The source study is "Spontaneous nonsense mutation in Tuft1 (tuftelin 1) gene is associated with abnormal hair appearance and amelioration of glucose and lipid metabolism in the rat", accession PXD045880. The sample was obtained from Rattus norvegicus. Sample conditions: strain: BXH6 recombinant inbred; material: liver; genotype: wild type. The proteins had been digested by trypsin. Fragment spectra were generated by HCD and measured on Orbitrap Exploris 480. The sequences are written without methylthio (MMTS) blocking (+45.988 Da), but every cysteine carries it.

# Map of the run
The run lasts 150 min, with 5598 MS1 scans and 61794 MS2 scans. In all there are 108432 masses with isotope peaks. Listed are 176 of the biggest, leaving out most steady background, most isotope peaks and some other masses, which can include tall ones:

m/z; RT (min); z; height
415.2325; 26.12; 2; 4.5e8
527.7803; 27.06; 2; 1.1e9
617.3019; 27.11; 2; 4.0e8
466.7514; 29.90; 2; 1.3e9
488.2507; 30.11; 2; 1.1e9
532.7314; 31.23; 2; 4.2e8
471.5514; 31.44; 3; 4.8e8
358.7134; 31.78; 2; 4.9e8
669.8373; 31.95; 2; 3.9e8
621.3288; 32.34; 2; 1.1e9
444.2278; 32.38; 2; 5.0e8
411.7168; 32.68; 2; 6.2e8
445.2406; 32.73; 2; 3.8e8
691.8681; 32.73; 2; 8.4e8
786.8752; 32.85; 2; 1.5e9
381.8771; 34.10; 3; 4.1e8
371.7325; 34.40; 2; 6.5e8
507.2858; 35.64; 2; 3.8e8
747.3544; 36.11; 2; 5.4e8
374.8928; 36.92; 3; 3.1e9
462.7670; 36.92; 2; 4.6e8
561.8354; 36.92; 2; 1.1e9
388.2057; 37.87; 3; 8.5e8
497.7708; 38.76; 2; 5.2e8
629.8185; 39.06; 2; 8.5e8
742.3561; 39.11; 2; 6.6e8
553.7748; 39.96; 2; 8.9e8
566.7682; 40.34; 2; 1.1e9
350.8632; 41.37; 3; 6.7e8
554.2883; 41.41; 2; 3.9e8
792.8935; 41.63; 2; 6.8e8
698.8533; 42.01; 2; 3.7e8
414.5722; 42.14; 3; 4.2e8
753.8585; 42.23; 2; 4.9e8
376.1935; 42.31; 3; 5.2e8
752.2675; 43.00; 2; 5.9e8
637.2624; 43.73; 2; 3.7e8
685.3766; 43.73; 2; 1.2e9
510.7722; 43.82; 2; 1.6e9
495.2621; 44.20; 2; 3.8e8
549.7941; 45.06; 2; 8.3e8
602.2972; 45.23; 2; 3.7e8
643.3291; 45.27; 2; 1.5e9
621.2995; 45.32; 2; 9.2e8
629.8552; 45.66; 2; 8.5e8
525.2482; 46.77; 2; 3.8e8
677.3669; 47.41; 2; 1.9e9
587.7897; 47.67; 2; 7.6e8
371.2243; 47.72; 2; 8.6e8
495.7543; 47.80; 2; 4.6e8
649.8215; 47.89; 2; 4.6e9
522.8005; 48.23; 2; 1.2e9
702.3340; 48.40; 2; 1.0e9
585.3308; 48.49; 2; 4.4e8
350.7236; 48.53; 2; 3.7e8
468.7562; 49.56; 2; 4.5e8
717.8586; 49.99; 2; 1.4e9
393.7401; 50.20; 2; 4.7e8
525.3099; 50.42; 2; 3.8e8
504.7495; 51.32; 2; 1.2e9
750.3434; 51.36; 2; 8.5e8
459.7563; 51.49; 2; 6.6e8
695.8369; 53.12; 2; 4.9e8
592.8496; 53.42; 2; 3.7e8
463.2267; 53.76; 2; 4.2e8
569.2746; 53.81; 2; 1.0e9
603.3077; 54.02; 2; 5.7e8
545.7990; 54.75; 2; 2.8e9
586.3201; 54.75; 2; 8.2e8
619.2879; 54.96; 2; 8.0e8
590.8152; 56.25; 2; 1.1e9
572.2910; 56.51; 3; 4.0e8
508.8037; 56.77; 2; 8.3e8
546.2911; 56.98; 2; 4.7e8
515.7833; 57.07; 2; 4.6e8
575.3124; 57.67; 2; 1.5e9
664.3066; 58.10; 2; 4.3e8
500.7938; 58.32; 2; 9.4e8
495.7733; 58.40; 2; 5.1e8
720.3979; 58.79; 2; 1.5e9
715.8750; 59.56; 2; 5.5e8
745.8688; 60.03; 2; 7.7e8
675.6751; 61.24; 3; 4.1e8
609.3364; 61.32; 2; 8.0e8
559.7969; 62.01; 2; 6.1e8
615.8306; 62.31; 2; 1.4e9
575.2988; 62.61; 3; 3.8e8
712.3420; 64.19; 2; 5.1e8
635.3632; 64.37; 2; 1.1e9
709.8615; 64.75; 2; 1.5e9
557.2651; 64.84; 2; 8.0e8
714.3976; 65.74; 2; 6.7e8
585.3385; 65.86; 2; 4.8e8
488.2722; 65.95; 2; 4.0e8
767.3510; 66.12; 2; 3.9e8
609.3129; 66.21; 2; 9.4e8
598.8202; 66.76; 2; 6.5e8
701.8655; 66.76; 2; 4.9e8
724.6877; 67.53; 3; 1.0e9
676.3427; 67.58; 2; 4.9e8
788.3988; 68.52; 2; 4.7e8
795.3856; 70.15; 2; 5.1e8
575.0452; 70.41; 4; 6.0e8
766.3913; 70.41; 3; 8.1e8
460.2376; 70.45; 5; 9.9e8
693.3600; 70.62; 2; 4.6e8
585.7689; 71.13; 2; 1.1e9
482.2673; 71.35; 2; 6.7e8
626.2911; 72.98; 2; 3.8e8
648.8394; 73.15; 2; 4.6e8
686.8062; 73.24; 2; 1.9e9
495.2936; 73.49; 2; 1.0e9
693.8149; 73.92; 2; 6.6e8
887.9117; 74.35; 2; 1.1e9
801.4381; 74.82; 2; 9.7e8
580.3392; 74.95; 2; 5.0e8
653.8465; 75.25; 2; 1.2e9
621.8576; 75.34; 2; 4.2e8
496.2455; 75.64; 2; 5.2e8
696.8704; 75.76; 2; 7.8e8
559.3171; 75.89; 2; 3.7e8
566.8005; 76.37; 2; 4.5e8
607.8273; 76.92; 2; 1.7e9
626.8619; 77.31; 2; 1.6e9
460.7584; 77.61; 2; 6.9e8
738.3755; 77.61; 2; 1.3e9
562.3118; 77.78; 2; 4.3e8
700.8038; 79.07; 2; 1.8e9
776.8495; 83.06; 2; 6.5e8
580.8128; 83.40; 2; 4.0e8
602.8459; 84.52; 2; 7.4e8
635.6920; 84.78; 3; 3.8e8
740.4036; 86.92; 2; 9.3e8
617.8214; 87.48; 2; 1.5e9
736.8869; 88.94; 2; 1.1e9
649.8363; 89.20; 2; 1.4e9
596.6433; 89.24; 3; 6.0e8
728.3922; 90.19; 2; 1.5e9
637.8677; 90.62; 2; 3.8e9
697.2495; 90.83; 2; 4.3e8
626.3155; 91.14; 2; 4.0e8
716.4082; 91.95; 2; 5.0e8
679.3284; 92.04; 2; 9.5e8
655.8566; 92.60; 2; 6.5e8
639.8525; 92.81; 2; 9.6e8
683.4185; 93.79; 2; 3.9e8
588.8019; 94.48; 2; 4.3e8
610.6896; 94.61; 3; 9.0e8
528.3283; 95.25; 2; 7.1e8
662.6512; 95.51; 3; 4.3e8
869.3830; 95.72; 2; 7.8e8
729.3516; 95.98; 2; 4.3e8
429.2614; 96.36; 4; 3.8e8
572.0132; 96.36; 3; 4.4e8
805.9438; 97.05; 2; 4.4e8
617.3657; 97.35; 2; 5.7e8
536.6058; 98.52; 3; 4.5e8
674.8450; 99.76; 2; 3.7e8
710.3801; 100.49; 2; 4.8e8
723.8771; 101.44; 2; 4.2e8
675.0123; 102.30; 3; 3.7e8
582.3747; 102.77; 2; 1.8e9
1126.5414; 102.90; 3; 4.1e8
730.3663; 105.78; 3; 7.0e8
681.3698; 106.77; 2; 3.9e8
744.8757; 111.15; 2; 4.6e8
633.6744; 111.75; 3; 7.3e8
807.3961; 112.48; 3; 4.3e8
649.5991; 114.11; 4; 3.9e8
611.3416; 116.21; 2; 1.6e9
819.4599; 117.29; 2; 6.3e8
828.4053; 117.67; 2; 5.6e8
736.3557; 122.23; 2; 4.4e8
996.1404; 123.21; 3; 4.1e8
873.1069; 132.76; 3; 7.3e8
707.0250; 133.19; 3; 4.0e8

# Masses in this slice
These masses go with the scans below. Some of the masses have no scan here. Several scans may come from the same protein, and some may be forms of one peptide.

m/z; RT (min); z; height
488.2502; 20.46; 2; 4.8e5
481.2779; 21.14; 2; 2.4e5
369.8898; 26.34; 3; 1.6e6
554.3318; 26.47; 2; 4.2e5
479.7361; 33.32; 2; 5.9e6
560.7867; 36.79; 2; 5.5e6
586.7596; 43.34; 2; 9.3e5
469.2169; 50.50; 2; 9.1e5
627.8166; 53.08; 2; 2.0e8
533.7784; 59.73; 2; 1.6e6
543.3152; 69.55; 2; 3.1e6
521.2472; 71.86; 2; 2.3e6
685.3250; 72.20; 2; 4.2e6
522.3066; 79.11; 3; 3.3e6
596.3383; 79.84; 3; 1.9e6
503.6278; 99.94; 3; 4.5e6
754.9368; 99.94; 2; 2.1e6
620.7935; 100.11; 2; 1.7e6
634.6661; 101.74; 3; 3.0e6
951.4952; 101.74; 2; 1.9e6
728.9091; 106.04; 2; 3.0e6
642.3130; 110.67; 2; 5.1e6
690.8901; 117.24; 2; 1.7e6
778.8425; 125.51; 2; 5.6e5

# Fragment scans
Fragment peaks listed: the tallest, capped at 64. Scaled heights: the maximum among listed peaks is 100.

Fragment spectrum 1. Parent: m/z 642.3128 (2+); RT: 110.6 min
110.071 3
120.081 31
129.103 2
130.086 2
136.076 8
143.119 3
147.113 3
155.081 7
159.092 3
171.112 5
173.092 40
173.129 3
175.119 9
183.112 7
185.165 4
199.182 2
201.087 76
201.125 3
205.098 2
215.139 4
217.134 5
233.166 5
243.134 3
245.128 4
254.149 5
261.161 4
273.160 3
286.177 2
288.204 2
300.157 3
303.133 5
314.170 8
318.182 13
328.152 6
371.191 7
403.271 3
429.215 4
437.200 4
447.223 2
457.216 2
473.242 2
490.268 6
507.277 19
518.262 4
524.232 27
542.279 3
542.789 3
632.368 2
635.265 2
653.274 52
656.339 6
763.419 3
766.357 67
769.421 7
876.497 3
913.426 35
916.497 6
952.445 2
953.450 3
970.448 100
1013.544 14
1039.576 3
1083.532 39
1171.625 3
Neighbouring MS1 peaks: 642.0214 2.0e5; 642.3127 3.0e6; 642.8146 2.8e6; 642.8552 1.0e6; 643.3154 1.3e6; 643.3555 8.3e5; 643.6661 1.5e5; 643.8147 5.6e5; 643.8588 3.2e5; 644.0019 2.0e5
Assigned peaks:
175.119,y1+ +R
288.204,y2+ +L
437.200,y3+ +C
524.232,y4+ +S
653.274,y5+ +E
766.357,y6+ +L
913.426,y7+ +F
457.216,y7++
970.448,y8+ +G
1083.532,y9+ +L
201.087,b2+ +AE
314.170,b3+ +L
371.191,b4+ +G
518.262,b5+ +F
635.265,y5-H2O+
952.445,y8-H2O+
173.092,a2+
286.177,a3+
490.268,a5+
143.119,int. LG-CO
171.112,int. LG
205.098,int. GF
215.139,int. EL-CO
233.166,int. FL-CO
243.134,int. EL
261.161,int. FL
300.157,int. ELG
318.182,int. LGF
447.223,int. ELGF
120.081,immonium F
Possible identities:
* AELGFLESCLR (almost certain, 99%)
Source protein: Geranylgeranyl transferase type-2 subunit alpha (Rabggta, Q08602)

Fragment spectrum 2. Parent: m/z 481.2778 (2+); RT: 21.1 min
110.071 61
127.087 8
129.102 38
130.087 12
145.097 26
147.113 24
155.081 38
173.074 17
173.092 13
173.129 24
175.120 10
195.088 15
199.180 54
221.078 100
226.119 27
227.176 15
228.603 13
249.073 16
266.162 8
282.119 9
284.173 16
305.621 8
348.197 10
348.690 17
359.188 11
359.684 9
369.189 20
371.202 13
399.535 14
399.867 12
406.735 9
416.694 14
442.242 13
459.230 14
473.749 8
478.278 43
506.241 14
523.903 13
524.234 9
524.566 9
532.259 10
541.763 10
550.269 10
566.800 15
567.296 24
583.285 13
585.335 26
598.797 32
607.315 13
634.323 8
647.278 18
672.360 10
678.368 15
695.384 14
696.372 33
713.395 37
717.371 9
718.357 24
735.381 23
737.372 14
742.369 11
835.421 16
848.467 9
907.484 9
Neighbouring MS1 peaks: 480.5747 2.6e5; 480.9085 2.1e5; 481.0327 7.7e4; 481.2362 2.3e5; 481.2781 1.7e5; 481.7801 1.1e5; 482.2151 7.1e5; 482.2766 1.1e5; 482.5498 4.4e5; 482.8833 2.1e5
Assigned peaks:
147.113,y1+ +K
284.173,y2+ +H
478.278,y4+ +PP
735.381,y6+ +QE
848.467,y7+ +I
227.176,b2+ +II
129.102,y1-H2O+
130.087,y1-NH3+
266.162,y2-H2O+
717.371,y6-H2O+
718.357,y6-NH3+
359.188,y6-H2O++
359.684,y6-NH3++
199.180,a2+
110.071,immonium H
Possible identities:
* IIQEPPHK (almost certain, 99%)
Source protein: Transcription elongation regulator 1 (Tcerg1, A0ABK0LU61)

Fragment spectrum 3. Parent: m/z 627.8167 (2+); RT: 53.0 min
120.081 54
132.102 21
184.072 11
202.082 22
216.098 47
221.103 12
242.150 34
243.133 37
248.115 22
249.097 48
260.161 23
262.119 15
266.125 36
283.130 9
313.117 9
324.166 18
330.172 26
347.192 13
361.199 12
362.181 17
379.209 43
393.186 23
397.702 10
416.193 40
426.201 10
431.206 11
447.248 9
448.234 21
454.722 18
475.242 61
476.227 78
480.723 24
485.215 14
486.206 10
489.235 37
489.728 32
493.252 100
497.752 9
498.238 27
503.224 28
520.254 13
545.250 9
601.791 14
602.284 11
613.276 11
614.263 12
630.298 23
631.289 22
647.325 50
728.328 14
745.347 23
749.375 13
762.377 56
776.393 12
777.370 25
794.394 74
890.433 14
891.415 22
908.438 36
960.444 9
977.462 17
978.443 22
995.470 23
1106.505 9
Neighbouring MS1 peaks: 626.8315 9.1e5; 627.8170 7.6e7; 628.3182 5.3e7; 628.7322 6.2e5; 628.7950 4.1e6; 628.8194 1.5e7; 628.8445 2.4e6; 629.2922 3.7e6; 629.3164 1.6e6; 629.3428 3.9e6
Assigned peaks:
132.102,y1+ +L
260.161,y2+ +Q
347.192,y3+ +S
762.377,y7+
266.125,b2+ +QH
379.209,b3+ +L
493.252,b4+ +N
647.325,b6+ +PG
324.166,b6++
794.394,b7+ +F
397.702,b7++
908.438,b8+ +N
454.722,b8++
995.470,b9+ +S
498.238,b9++
242.150,y2-H2O+
243.133,y2-NH3+
745.347,y7-NH3+
248.115,b2-H2O+
249.097,b2-NH3+
361.199,b3-H2O+
362.181,b3-NH3+
475.242,b4-H2O+
476.227,b4-NH3+
630.298,b6-NH3+
777.370,b7-NH3+
890.433,b8-H2O+
891.415,b8-NH3+
977.462,b9-H2O+
978.443,b9-NH3+
489.235,b9-H2O++
489.728,b9-NH3++
1106.505,b10-NH3+
184.072,int. NS-H2O
202.082,int. NS
216.098,int. SQ
262.119,int. FN
416.193,int. NPGF
503.224,int. PGFNS
120.081,immonium F
Possible identities:
* QHLNPGFNSQL (almost certain, 99%)
Source protein: Bile acid-CoA:amino acid N-acyltransferase (Baat, Q63276)

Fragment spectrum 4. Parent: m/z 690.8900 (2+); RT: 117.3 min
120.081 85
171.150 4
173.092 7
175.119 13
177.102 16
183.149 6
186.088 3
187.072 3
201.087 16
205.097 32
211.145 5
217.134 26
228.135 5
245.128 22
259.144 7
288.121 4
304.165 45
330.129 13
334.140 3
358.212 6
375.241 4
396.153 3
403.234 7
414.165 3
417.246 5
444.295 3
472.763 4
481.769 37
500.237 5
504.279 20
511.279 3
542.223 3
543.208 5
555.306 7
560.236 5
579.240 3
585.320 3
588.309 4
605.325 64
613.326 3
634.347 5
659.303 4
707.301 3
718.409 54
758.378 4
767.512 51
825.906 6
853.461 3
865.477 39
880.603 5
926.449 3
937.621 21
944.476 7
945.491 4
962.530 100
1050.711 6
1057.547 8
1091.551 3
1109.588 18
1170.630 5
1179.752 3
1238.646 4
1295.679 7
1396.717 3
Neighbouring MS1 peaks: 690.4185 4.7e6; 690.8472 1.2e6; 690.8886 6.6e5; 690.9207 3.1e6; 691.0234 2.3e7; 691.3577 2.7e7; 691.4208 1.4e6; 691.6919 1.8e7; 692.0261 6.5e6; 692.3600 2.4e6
Assigned peaks:
175.119,y1+ +R
853.461,y7+
1057.547,y9+ +GF
1170.630,y10+ +L
634.347,y11++ +P
211.145,b2+ +LP
588.309,y5-NH3+
183.149,a2+
120.081,immonium F
Possible identities:
* LPLGFTFSFPVR (highly likely, 90%)
Source protein: Hexokinase-4 (Gck, P17712)
Probable second peptide in the scan: AEELGLPILGVLR (2+, m/z 690.42): b2+ 201.087, b3+ 330.129, y4+ 444.295, b5+ 500.237, y7+ 767.512, y8+ 880.603, y9+ 937.621, y10+ 1050.711, y11+ 1179.752

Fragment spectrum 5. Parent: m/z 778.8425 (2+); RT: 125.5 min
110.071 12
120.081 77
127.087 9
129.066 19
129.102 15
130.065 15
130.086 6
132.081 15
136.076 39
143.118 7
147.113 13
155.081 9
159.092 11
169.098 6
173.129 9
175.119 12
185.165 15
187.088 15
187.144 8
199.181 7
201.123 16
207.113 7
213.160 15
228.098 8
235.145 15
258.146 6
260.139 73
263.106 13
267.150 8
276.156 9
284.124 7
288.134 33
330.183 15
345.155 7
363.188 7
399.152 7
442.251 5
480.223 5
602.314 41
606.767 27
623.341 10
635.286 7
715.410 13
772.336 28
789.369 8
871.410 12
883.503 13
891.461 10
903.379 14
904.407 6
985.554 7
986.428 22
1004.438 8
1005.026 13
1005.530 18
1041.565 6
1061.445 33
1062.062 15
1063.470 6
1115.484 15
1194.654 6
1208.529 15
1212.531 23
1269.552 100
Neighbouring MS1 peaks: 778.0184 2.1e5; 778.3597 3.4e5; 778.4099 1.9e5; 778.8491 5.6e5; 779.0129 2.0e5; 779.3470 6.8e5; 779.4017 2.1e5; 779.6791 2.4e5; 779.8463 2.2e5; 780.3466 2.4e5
Assigned peaks:
147.113,y1+ +K
276.156,y2+ +E
623.341,y5+ +SFL
772.336,y6+ +C
871.410,y7+ +V
986.428,y8+ +D
1115.484,y9+ +E
1212.531,y10+ +P
606.767,y10++
1269.552,y11+ +G
635.286,y11++
288.134,b2+ +TW
345.155,b3+ +G
129.102,y1-H2O+
130.086,y1-NH3+
258.146,y2-H2O+
260.139,a2+
127.087,int. GP-CO
155.081,int. GP
284.124,int. GPE
399.152,int. GPED
120.081,immonium F
159.092,immonium W
Possible identities:
* TWGPEDVCSFLEK (almost certain, 99%)
Source protein: Deoxynucleoside triphosphate triphosphohydrolase SAMHD1 (Samhd1, D3Z898)

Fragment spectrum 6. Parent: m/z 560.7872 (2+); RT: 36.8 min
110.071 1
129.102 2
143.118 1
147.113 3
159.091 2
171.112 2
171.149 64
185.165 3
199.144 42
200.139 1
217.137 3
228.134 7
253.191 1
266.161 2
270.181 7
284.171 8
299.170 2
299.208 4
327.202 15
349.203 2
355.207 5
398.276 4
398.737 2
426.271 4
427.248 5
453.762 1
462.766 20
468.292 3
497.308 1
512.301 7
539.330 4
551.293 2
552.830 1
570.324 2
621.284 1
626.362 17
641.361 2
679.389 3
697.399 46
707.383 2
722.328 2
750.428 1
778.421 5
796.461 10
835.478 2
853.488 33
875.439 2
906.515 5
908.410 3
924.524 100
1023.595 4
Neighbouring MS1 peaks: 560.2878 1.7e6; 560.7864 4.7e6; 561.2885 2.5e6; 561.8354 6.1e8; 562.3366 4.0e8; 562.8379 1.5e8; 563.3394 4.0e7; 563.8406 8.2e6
Assigned peaks:
147.113,y1+ +K
621.284,y6+
722.328,y7+ +T
908.410,y8+ +W
129.102,y1-H2O+
185.165,a2+
159.091,immonium W
Possible identities:
* VIWTGSDSQK (highly likely, 90%)
Source protein: Geranylgeranyl transferase type-2 subunit alpha (Rabggta, Q08602)

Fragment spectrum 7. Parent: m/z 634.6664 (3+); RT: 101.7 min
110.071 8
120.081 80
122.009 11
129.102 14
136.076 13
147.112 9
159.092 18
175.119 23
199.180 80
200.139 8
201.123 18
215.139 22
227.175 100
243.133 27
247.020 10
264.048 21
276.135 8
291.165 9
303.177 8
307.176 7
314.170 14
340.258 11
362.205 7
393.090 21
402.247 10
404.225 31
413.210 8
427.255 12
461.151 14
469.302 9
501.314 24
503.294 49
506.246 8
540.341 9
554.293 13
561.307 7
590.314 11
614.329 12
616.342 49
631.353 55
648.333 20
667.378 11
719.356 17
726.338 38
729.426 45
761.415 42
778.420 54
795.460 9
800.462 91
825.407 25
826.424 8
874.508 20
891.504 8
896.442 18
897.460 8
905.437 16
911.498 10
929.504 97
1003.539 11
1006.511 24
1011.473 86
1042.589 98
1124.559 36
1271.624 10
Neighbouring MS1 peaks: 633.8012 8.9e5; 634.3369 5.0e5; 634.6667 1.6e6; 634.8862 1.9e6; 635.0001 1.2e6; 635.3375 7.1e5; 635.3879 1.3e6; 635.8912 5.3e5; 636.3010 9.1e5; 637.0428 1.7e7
Assigned peaks:
175.119,y1+ +R
303.177,y2+ +Q
404.225,y3+ +T
503.294,y4+ +V
631.353,y5+ +Q
778.420,y6+ +F
891.504,y7+ +L
726.338,b6+
825.407,b7+ +V
413.210,b7++
896.442,b8+ +A
1011.473,b9+ +D
506.246,b9++
1124.559,b10+ +L
1271.624,b11+ +F
614.329,y5-NH3+
307.176,y5-H2O++
201.123,a2+
120.081,immonium F
Possible identities:
* DLRPDEVADLFQVTQR (almost certain, 99%)
Source protein: Bis(5'-adenosyl)-triphosphatase (Fhit, Q9JIX3)
Probable second peptide in the scan: LLLEALDVNIR (2+, m/z 634.88): b2+ 227.175, b3+ 340.258, y3+ 402.247, b4+ 469.302, y4+ 501.314, b5+ 540.341, y5+ 616.342, y6+ 729.426, y7+ 800.462, y8+ 929.504, y9+ 1042.589

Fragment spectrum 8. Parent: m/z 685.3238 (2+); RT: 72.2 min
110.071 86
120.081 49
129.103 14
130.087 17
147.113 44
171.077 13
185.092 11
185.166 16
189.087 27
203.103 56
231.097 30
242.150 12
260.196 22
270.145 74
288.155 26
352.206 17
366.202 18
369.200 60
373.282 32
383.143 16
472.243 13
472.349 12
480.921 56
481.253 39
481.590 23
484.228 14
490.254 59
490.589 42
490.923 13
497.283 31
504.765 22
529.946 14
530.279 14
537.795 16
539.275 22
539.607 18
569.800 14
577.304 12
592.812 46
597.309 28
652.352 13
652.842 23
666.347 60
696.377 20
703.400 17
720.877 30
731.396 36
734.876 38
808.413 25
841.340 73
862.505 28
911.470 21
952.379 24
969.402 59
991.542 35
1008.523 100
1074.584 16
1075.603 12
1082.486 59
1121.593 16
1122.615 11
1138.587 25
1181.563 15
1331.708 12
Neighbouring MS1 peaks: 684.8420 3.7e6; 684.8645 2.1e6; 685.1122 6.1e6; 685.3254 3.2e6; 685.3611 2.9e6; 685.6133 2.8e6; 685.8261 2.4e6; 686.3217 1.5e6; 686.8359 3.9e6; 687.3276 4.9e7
Assigned peaks:
147.113,y1+ +K
383.143,y3+ +SC
841.340,y7+
969.402,y8+ +Q
1082.486,y9+ +L
1181.563,y10+ +V
189.087,b2+ +ST
288.155,b3+ +V
129.103,y1-H2O+
130.087,y1-NH3+
952.379,y8-NH3+
171.077,b2-H2O+
270.145,b3-H2O+
Possible identities:
* STVLQSELESCK (almost certain, 99%)
Source protein: Geranylgeranyl transferase type-2 subunit alpha (Rabggta, Q08602)
Probable second peptide in the scan: TEM(ox)ENEFVLIK (2+, m/z 684.84): b2+ 231.097, y2+ 260.196, y3+ 373.282, y4+ 472.349, y7+ 862.505, y8+ 991.542, y9+ 1138.587

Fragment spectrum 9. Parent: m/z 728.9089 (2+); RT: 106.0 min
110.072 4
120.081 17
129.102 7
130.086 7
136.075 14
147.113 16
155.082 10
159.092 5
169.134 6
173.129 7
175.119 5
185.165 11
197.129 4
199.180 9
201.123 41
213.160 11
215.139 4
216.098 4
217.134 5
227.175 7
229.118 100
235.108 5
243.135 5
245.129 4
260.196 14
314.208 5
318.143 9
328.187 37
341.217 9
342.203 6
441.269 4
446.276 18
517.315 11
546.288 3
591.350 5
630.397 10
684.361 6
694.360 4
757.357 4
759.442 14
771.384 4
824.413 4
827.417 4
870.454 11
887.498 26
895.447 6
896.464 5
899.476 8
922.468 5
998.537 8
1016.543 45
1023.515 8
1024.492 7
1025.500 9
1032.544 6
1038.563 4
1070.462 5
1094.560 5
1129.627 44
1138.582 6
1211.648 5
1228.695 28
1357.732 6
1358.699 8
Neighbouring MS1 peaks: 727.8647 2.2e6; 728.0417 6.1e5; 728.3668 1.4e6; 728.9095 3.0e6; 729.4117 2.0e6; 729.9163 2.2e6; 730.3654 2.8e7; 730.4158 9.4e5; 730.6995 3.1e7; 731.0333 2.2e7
Assigned peaks:
147.113,y1+ +K
260.196,y2+ +L
446.276,y3+ +W
517.315,y4+ +A
630.397,y5+ +L
759.442,y6+ +E
887.498,y7+ +Q
1016.543,y8+ +E
1129.627,y9+ +L
1228.695,y10+ +V
1357.732,y11+ +E
229.118,b2+ +VE
328.187,b3+ +V
441.269,b4+ +L
827.417,b7+ +EQE
129.102,y1-H2O+
130.086,y1-NH3+
998.537,y8-H2O+
201.123,a2+
185.165,int. VL-CO
213.160,int. VL
215.139,int. LE-CO
243.135,int. LE
342.203,int. EVL
159.092,immonium W
Possible identities:
* VEVLEQELAWLK (almost certain, 99%)
Source protein: Ethanolamine kinase 2 (Etnk2, D3ZRW8)

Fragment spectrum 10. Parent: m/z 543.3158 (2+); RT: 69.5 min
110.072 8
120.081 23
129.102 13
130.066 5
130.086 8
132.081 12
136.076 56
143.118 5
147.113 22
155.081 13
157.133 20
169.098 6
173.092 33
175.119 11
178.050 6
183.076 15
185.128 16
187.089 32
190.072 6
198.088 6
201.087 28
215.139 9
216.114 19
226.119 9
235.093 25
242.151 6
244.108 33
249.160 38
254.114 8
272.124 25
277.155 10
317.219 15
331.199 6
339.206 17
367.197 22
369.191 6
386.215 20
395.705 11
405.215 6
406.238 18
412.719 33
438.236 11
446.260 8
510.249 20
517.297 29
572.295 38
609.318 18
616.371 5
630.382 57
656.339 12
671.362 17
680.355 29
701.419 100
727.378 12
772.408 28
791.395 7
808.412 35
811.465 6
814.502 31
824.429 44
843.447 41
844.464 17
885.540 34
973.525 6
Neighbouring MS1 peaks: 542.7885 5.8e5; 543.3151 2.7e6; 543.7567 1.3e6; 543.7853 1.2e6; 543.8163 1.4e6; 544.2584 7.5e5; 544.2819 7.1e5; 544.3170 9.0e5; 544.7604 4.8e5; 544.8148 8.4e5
Assigned peaks:
147.113,y1+ +K
317.219,y3+ +GL
446.260,y4+ +E
517.297,y5+ +A
630.382,y6+ +L
701.419,y7+ +A
814.502,y8+ +L
885.540,y9+ +A
201.087,b2+ +EA
272.124,b3+ +A
129.102,y1-H2O+
130.086,y1-NH3+
183.076,b2-H2O+
254.114,b3-H2O+
367.197,b4-H2O+
438.236,b5-H2O+
808.412,b9-H2O+
173.092,a2+
Possible identities:
* EAALALAEGLK (almost certain, 99%)
Source protein: Deoxyhypusine hydroxylase (Dohh, Q5PPJ4)
Probable second peptide in the scan: YLQAVGMFR (2+, m/z 542.79): y1+ 175.119, b2+ 277.155, b3+ 405.215, y4+ 510.249, y5+ 609.318, y6+ 680.355

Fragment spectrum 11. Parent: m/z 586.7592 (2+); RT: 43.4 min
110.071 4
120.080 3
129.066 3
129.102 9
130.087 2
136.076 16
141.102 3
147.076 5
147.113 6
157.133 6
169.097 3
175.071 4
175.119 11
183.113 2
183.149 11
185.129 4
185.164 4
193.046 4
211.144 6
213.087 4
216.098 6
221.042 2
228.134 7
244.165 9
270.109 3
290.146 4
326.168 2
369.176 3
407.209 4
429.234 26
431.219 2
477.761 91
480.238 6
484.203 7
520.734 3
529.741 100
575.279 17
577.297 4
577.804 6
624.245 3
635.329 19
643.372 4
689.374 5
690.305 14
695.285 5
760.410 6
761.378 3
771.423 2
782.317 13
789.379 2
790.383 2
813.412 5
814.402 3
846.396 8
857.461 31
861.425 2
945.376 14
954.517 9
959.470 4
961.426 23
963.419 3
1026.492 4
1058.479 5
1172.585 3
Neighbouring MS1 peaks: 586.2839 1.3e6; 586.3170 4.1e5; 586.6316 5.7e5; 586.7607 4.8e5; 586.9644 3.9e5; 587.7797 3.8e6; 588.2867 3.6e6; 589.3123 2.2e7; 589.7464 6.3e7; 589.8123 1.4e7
Assigned peaks:
147.113,y1+ +K
624.245,y5+
695.285,y6+ +A
782.317,y7+ +S
945.376,y8+ +Y
129.066,b2+ +AG
228.134,b3+ +V
129.102,y1-H2O+
130.087,y1-NH3+
136.076,immonium Y
Possible identities:
* AGVYSACQEAK (highly likely, 90%)
Source protein: E3 ubiquitin-protein ligase (Ubr1, D5MTG9)

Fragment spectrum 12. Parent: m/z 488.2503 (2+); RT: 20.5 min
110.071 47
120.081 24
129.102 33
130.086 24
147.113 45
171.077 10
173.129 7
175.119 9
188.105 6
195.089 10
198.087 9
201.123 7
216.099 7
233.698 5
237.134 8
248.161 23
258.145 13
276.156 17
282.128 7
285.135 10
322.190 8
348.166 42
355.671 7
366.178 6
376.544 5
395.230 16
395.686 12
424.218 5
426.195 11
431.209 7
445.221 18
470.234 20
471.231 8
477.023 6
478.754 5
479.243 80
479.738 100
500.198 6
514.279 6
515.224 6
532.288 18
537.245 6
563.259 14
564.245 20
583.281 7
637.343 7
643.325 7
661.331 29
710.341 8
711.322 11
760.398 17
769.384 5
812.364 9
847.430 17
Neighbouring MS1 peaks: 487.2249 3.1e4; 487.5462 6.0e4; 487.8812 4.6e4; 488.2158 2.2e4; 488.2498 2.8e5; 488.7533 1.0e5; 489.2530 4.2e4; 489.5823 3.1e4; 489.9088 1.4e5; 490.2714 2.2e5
Assigned peaks:
147.113,y1+ +K
248.161,y2+ +T
395.230,y3+ +F
532.288,y4+ +H
661.331,y5+ +E
760.398,y6+ +V
847.430,y7+ +S
424.218,y7++
216.099,b2+ +QS
129.102,y1-H2O+
130.086,y1-NH3+
514.279,y4-H2O+
643.325,y5-H2O+
198.087,b2-H2O+
426.195,b4-H2O+
563.259,b5-H2O+
564.245,b5-NH3+
812.364,b7-NH3+
188.105,a2+
479.243,precursor-H2O++
479.738,precursor-NH3++
285.135,int. HF
348.166,int. VEH-H2O
366.178,int. VEH
515.224,int. EHFT
110.071,immonium H
120.081,immonium F
Possible identities:
* QSVEHFTK (almost certain, 99%)
Source protein: eIF5-mimic protein 2 (Bzw1, Q6P7P5)

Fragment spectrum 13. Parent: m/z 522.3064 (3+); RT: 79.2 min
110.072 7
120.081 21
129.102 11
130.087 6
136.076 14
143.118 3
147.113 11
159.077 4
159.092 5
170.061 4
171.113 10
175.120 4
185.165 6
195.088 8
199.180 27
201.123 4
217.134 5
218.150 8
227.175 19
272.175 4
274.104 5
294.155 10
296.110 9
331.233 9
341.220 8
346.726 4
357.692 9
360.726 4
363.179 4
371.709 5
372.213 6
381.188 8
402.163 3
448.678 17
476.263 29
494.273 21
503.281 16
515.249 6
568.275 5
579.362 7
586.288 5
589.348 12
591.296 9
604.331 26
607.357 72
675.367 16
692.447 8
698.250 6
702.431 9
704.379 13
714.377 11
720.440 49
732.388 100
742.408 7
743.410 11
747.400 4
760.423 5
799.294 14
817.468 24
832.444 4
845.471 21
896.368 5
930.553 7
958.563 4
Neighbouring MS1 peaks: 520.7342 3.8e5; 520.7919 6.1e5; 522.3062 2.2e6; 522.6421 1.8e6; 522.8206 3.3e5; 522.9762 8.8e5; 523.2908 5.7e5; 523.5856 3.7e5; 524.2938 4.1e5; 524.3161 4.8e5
Assigned peaks:
147.113,y1+ +K
218.150,y2+ +A
331.233,y3+ +L
503.281,y5+ +GD
604.331,y6+ +T
675.367,y7+ +A
732.388,y8+ +G
845.471,y9+ +L
958.563,y10+ +L
195.088,b2+ +GH
294.155,b3+ +V
381.188,b4+ +S
494.273,b5+ +I
607.357,b6+ +I
720.440,b7+ +L
360.726,b7++
129.102,y1-H2O+
130.087,y1-NH3+
201.123,y2-NH3+
714.377,y8-H2O+
357.692,y8-H2O++
363.179,b4-H2O+
476.263,b5-H2O+
589.348,b6-H2O+
702.431,b7-H2O+
579.362,a6+
692.447,a7+
143.118,int. LG-CO
159.077,int. TG
171.113,int. LG
199.180,int. II-CO
227.175,int. II
274.104,int. TGD
110.072,immonium H
Possible identities:
* GHVSIILLGATGDLAK (almost certain, 99%)
Source protein: GDH/6PGL endoplasmic bifunctional protein (H6pd, A6IUC4)

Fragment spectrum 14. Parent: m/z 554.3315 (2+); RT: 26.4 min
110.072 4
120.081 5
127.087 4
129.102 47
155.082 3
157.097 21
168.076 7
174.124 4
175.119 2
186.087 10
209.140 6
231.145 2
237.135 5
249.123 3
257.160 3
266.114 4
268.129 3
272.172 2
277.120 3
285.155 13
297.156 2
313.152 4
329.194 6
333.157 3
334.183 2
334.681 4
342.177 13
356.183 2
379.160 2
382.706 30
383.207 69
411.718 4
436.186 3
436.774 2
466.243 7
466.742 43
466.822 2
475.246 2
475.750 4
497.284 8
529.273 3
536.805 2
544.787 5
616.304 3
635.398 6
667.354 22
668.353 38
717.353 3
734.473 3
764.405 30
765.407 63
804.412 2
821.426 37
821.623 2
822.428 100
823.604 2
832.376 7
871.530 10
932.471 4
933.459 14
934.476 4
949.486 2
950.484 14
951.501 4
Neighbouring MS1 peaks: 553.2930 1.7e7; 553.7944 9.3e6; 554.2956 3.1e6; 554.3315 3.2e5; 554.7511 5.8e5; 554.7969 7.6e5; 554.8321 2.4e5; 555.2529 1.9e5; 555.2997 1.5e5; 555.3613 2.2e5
Assigned peaks:
175.119,y1+ +R
272.172,y2+ +P
635.398,y5+ +HIL
734.473,y6+ +V
871.530,y7+ +H
237.135,b2+ +HV
356.183,b3-H2O+
209.140,a2+
110.072,immonium H
Possible identities:
* HVHVHILPR (highly likely, 90%)
Source protein: Bis(5'-adenosyl)-triphosphatase (Fhit, Q9JIX3)

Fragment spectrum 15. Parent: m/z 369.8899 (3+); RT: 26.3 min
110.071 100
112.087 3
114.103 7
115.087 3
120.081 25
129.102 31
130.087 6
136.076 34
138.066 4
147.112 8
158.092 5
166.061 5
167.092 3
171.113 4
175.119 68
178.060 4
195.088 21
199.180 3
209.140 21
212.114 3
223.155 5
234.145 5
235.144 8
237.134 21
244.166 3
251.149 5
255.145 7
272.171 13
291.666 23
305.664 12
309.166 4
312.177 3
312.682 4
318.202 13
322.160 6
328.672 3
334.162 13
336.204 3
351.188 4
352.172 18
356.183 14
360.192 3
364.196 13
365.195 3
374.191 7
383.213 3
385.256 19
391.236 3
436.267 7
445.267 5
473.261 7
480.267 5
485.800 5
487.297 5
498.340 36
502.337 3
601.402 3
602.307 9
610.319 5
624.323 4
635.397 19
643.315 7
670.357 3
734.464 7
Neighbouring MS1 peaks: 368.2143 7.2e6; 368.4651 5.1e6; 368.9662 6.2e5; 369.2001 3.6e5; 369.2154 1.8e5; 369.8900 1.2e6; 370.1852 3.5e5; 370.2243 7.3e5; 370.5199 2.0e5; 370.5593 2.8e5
The same neutral mass as scan 14, at another charge and at about the same time. The peaks in common include that scan's b2+, y1+, y2+, y5+ and y6+.
Assigned peaks:
175.119,y1+ +R
272.171,y2+ +P
385.256,y3+ +L
498.340,y4+ +I
635.397,y5+ +H
318.202,y5++
734.464,y6+ +V
436.267,y7++ +H
485.800,y8++ +V
237.134,b2+ +HV
374.191,b3+ +H
473.261,b4+ +V
610.319,b5+ +H
305.664,b5++
158.092,y1-NH3+
255.145,y2-NH3+
356.183,b3-H2O+
209.140,a2+
445.267,a4+
223.155,int. HI-CO
251.149,int. HI
336.204,int. VHV
110.071,immonium H
112.087,immonium R-NH3
Possible identities:
* HVHVHILPR (almost certain, 99%)
Source protein: Bis(5'-adenosyl)-triphosphatase (Fhit, Q9JIX3)

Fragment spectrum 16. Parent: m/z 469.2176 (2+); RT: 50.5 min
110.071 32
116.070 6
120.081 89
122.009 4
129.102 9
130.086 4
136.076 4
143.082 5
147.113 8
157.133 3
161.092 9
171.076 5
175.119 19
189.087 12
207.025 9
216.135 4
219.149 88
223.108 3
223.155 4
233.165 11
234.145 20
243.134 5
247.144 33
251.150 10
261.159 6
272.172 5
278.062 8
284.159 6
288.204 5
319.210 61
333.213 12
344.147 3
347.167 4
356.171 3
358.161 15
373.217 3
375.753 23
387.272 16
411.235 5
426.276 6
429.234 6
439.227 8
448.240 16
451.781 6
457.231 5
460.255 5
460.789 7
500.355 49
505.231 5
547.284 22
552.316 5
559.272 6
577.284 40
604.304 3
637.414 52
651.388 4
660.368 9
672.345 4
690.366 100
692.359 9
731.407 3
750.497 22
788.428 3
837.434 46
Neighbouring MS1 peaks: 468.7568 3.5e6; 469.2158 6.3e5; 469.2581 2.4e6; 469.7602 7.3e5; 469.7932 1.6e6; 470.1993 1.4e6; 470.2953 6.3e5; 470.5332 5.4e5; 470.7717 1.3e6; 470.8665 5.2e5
Assigned peaks:
175.119,y1+ +R
347.167,y3+ +GD
460.255,y4+ +I
547.284,y5+ +S
660.368,y6+ +L
731.407,y7+ +A
788.428,y8+ +G
207.025,b2+ +CG
278.062,b3+ +A
122.009,a1+
Possible identities:
* CGALSIGDR (highly likely, 90%)
Source protein: Amyloid-beta A4 precursor protein-binding family A member 3 (Apba3, O70248)
Probable second peptide in the scan: STLHLVLR (2+, m/z 469.79): b2+ 189.087, y2+ 288.204, y3+ 387.272, b4+ 439.227, y4+ 500.355, b5+ 552.316, y5+ 637.414, b6+ 651.388, y6+ 750.497

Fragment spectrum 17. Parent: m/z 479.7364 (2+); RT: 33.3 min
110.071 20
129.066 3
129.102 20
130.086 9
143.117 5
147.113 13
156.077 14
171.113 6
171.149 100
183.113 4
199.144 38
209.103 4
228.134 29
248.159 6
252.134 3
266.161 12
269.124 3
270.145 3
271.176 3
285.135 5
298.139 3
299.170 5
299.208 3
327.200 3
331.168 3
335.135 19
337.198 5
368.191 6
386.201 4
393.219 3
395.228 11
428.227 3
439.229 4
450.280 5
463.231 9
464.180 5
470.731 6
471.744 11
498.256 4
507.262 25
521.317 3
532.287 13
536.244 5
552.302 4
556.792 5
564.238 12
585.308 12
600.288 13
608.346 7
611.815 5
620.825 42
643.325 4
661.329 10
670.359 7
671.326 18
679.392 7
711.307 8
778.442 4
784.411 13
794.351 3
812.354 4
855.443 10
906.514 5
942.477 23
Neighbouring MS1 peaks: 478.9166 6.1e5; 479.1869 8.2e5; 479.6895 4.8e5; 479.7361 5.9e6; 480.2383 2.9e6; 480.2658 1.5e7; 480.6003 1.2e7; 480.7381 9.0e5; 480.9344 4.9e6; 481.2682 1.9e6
Compared with scan 12, the neutral mass is about 17.03 Da lighter. Shared peaks include that scan's y1+, y2+, y3+, y4+ and y5+.
Assigned peaks:
147.113,y1+ +K
248.159,y2+ +T
395.228,y3+ +F
532.287,y4+ +H
661.329,y5+ +E
331.168,y5++
298.139,b3+ +(pyro)-QSV
564.238,b5+ +EH
711.307,b6+ +F
812.354,b7+ +T
129.102,y1-H2O+
130.086,y1-NH3+
794.351,b7-H2O+
270.145,a3+
536.244,a5+
470.731,precursor-H2O++
110.071,immonium H
Possible identities:
* (pyro)-QSVEHFTK (almost certain, 99%)
Source protein: eIF5-mimic protein 2 (Bzw1, Q6P7P5)

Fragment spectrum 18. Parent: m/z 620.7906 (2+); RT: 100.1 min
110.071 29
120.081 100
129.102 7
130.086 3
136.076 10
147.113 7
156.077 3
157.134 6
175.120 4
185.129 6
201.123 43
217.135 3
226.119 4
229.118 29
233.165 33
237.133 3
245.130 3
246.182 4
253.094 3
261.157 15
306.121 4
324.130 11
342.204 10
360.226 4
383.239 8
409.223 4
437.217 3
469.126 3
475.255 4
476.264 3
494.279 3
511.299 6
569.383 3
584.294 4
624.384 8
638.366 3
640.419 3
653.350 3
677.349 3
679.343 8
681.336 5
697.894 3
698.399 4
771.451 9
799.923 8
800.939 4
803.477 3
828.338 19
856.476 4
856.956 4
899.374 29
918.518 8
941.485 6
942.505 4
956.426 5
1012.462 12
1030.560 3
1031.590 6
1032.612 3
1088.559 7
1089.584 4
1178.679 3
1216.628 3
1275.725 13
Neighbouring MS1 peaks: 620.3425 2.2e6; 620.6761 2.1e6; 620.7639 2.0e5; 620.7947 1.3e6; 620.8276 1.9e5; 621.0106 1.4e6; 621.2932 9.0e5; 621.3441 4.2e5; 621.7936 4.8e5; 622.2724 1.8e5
Assigned peaks:
147.113,y1+ +K
261.157,y2+ +N
360.226,y3+ +V
475.255,y4+ +D
679.343,y6+ +GF
828.338,y7+ +C
899.374,y8+ +A
1012.462,y9+ +I
229.118,b2+ +DI
342.204,b3+ +I
129.102,y1-H2O+
130.086,y1-NH3+
201.123,a2+
157.134,int. IA-CO
185.129,int. IA
469.126,int. CGFD
120.081,immonium F
Possible identities:
* DIIACGFDVNK (almost certain, 99%)
Source protein: Tryptophan--tRNA ligase, cytoplasmic (Wars1, Q6P7B0)
Probable second peptide in the scan: FLADHPFLFFIQHVK (3+, m/z 620.34): y2+ 246.182, y3+ 383.239, y4+ 511.299, y5+ 624.384, b6+ 681.336, y6+ 771.451, y7+ 918.518, b8+ 941.485, b9+ 1088.559, y9+ 1178.679, y10+ 1275.725

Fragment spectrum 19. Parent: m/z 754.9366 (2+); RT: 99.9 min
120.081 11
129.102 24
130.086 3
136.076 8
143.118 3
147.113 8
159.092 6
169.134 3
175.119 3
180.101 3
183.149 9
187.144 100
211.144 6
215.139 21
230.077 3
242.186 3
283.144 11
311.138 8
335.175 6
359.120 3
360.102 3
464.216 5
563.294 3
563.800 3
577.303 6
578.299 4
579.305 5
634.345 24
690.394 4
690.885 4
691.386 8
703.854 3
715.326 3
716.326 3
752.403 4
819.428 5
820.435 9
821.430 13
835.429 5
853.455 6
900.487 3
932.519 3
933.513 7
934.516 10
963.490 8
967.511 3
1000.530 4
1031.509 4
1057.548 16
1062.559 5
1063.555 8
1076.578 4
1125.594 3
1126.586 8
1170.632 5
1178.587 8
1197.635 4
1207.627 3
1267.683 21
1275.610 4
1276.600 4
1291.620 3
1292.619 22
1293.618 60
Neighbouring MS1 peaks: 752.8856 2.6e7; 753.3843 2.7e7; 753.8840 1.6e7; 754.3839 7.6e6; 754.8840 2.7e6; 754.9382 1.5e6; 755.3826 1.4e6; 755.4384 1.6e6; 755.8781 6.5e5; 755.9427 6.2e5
Relative to scan 4, the neutral mass is about 128.09 Da heavier. The peaks in common include scan 4's y1+, y7+, y9+, y10+ and y11++.
Assigned peaks:
175.119,y1+ +R
752.403,y6+
853.455,y7+ +T
1000.530,y8+ +F
1057.548,y9+ +G
1170.632,y10+ +L
1267.683,y11+ +P
634.345,y11++
690.885,y12++ +L
242.186,b2+ +KL
577.303,y10-NH3++
120.081,immonium F
Possible identities:
* KLPLGFTFSFPVR (almost certain, 99%)
Source protein: Hexokinase-4 (Gck, P17712)

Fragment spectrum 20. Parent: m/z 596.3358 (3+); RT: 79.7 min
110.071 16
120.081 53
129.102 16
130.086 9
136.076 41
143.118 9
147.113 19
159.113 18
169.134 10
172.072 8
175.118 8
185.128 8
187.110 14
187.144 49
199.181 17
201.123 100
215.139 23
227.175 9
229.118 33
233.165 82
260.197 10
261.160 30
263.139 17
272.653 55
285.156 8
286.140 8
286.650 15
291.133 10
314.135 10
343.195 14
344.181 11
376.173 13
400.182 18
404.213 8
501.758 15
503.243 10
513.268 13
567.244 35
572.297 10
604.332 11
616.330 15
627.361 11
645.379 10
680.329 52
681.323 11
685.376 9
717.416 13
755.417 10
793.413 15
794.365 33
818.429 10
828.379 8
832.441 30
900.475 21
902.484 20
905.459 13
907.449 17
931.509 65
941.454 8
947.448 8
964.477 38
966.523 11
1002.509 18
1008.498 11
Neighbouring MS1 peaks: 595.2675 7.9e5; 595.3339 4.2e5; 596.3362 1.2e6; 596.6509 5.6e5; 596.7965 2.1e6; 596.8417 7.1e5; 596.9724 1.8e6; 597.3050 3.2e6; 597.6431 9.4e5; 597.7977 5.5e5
Assigned peaks:
147.113,y1+ +K
818.429,y7+
905.459,y8+ +S
1002.509,y9+ +P
501.758,y9++
215.139,b2+ +TI
129.102,y1-H2O+
130.086,y1-NH3+
343.195,y3-NH3+
187.144,a2+
Possible identities:
* TITLKVEPSDTIENVK (highly likely, 90%)
Source protein: a variant or close relative of Ubiquitin-ribosomal protein eS31 fusion protein (Rps27a, P62982)
Probable second peptide in the scan: DIGNIISDAM(ox)K (2+, m/z 596.80): b2+ 229.118, b3+ 286.140, b4+ 400.182, b5+ 513.268, y5+ 567.244, y6+ 680.329, y7+ 793.413, y8+ 907.449, y9+ 964.477

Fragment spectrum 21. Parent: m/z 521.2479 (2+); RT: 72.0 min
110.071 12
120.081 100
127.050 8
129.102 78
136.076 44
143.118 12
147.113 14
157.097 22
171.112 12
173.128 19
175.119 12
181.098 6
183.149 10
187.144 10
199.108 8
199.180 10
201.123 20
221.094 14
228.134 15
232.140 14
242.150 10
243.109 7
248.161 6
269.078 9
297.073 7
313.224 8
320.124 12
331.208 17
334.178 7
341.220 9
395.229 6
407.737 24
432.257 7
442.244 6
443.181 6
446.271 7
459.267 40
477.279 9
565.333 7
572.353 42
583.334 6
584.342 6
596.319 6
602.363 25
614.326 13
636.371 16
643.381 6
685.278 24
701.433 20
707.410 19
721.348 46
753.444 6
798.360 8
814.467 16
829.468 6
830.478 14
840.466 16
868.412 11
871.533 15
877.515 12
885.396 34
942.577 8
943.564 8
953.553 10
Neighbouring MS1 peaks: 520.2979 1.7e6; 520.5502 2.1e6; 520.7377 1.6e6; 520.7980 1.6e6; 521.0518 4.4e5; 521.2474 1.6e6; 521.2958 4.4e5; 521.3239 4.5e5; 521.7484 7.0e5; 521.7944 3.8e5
Assigned peaks:
147.113,y1+ +K
443.181,y3+ +FC
685.278,y5+ +NQ
798.360,y6+ +I
885.396,y7+ +S
157.097,b2+ +GV
129.102,a2+
120.081,immonium F
Possible identities:
* GVSINQFCK (almost certain, 99%)
Source protein: Large ribosomal subunit protein uL11m (Mrpl11, Q5XIE3)

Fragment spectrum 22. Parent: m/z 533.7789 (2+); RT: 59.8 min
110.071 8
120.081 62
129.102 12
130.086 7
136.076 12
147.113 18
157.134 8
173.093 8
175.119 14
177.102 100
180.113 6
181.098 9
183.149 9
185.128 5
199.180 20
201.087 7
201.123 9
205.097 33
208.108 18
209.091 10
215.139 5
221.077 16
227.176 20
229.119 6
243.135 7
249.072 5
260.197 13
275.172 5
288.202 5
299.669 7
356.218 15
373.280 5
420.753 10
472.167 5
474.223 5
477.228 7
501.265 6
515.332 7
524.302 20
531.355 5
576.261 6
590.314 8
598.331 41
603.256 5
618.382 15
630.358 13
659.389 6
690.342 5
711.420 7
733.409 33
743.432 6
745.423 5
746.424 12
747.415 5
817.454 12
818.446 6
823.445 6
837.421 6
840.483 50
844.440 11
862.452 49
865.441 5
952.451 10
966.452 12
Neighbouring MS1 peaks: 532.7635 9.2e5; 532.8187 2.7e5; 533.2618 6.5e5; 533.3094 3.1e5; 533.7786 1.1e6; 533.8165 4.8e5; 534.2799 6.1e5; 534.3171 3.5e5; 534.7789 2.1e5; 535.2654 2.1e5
Assigned peaks:
147.113,y1+ +K
260.197,y2+ +L
373.280,y3+ +L
531.355,y5+ +SA
618.382,y6+ +S
733.409,y7+ +D
862.452,y8+ +E
205.097,b2+ +GF
129.102,y1-H2O+
130.086,y1-NH3+
844.440,y8-H2O+
177.102,a2+
120.081,immonium F
Possible identities:
* GFEDSSALLK (almost certain, 99%)
Source protein: Deoxyhypusine hydroxylase (Dohh, Q5PPJ4)

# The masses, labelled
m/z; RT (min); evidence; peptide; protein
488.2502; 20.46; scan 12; QSVEHFTK; Bzw1
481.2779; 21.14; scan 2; IIQEPPHK; Tcerg1
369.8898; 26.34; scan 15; HVHVHILPR; Fhit
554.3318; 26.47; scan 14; HVHVHILPR; Fhit
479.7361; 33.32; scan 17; (pyro)-QSVEHFTK; Bzw1
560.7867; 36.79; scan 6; VIWTGSDSQK; Rabggta
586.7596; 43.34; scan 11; AGVYSACQEAK; Ubr1
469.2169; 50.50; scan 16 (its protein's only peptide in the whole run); CGALSIGDR; Apba3 (rests on one peptide)
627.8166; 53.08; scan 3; QHLNPGFNSQL; Baat
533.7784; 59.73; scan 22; GFEDSSALLK; Dohh
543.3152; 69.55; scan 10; EAALALAEGLK; Dohh
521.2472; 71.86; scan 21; GVSINQFCK; Mrpl11
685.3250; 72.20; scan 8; STVLQSELESCK; Rabggta
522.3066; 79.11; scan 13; GHVSIILLGATGDLAK; H6pd
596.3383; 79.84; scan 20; TITLKVEPSDTIENVK; a variant or close relative of Rps27a
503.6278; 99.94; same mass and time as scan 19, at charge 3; KLPLGFTFSFPVR; Gck
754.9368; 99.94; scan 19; KLPLGFTFSFPVR; Gck
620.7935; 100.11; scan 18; DIIACGFDVNK; Wars1
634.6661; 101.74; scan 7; DLRPDEVADLFQVTQR; Fhit
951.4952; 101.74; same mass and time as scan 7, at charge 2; DLRPDEVADLFQVTQR; Fhit
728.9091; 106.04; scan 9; VEVLEQELAWLK; Etnk2
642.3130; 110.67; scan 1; AELGFLESCLR; Rabggta
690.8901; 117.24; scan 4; LPLGFTFSFPVR; Gck
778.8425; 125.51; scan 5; TWGPEDVCSFLEK; Samhd1

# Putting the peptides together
- Scans 1, 6 and 8: 3 peptides of Geranylgeranyl transferase type-2 subunit alpha (Rabggta, Q08602). These scans cover residues 91-101, 320-329 and 361-372 of its 567 residues.
- Scans 4 and 19: 2 peptides of Hexokinase-4 (Gck, P17712). These scans cover residues 143-155 of its 465 residues.
- Scans 7, 14 and 15: 2 peptides of Bis(5'-adenosyl)-triphosphatase (Fhit, Q9JIX3). These scans cover residues 49-64 and 94-102 of its 150 residues.
- Scans 10 and 22: 2 peptides of Deoxyhypusine hydroxylase (Dohh, Q5PPJ4). These scans cover residues 46-55 and 190-200 of its 302 residues.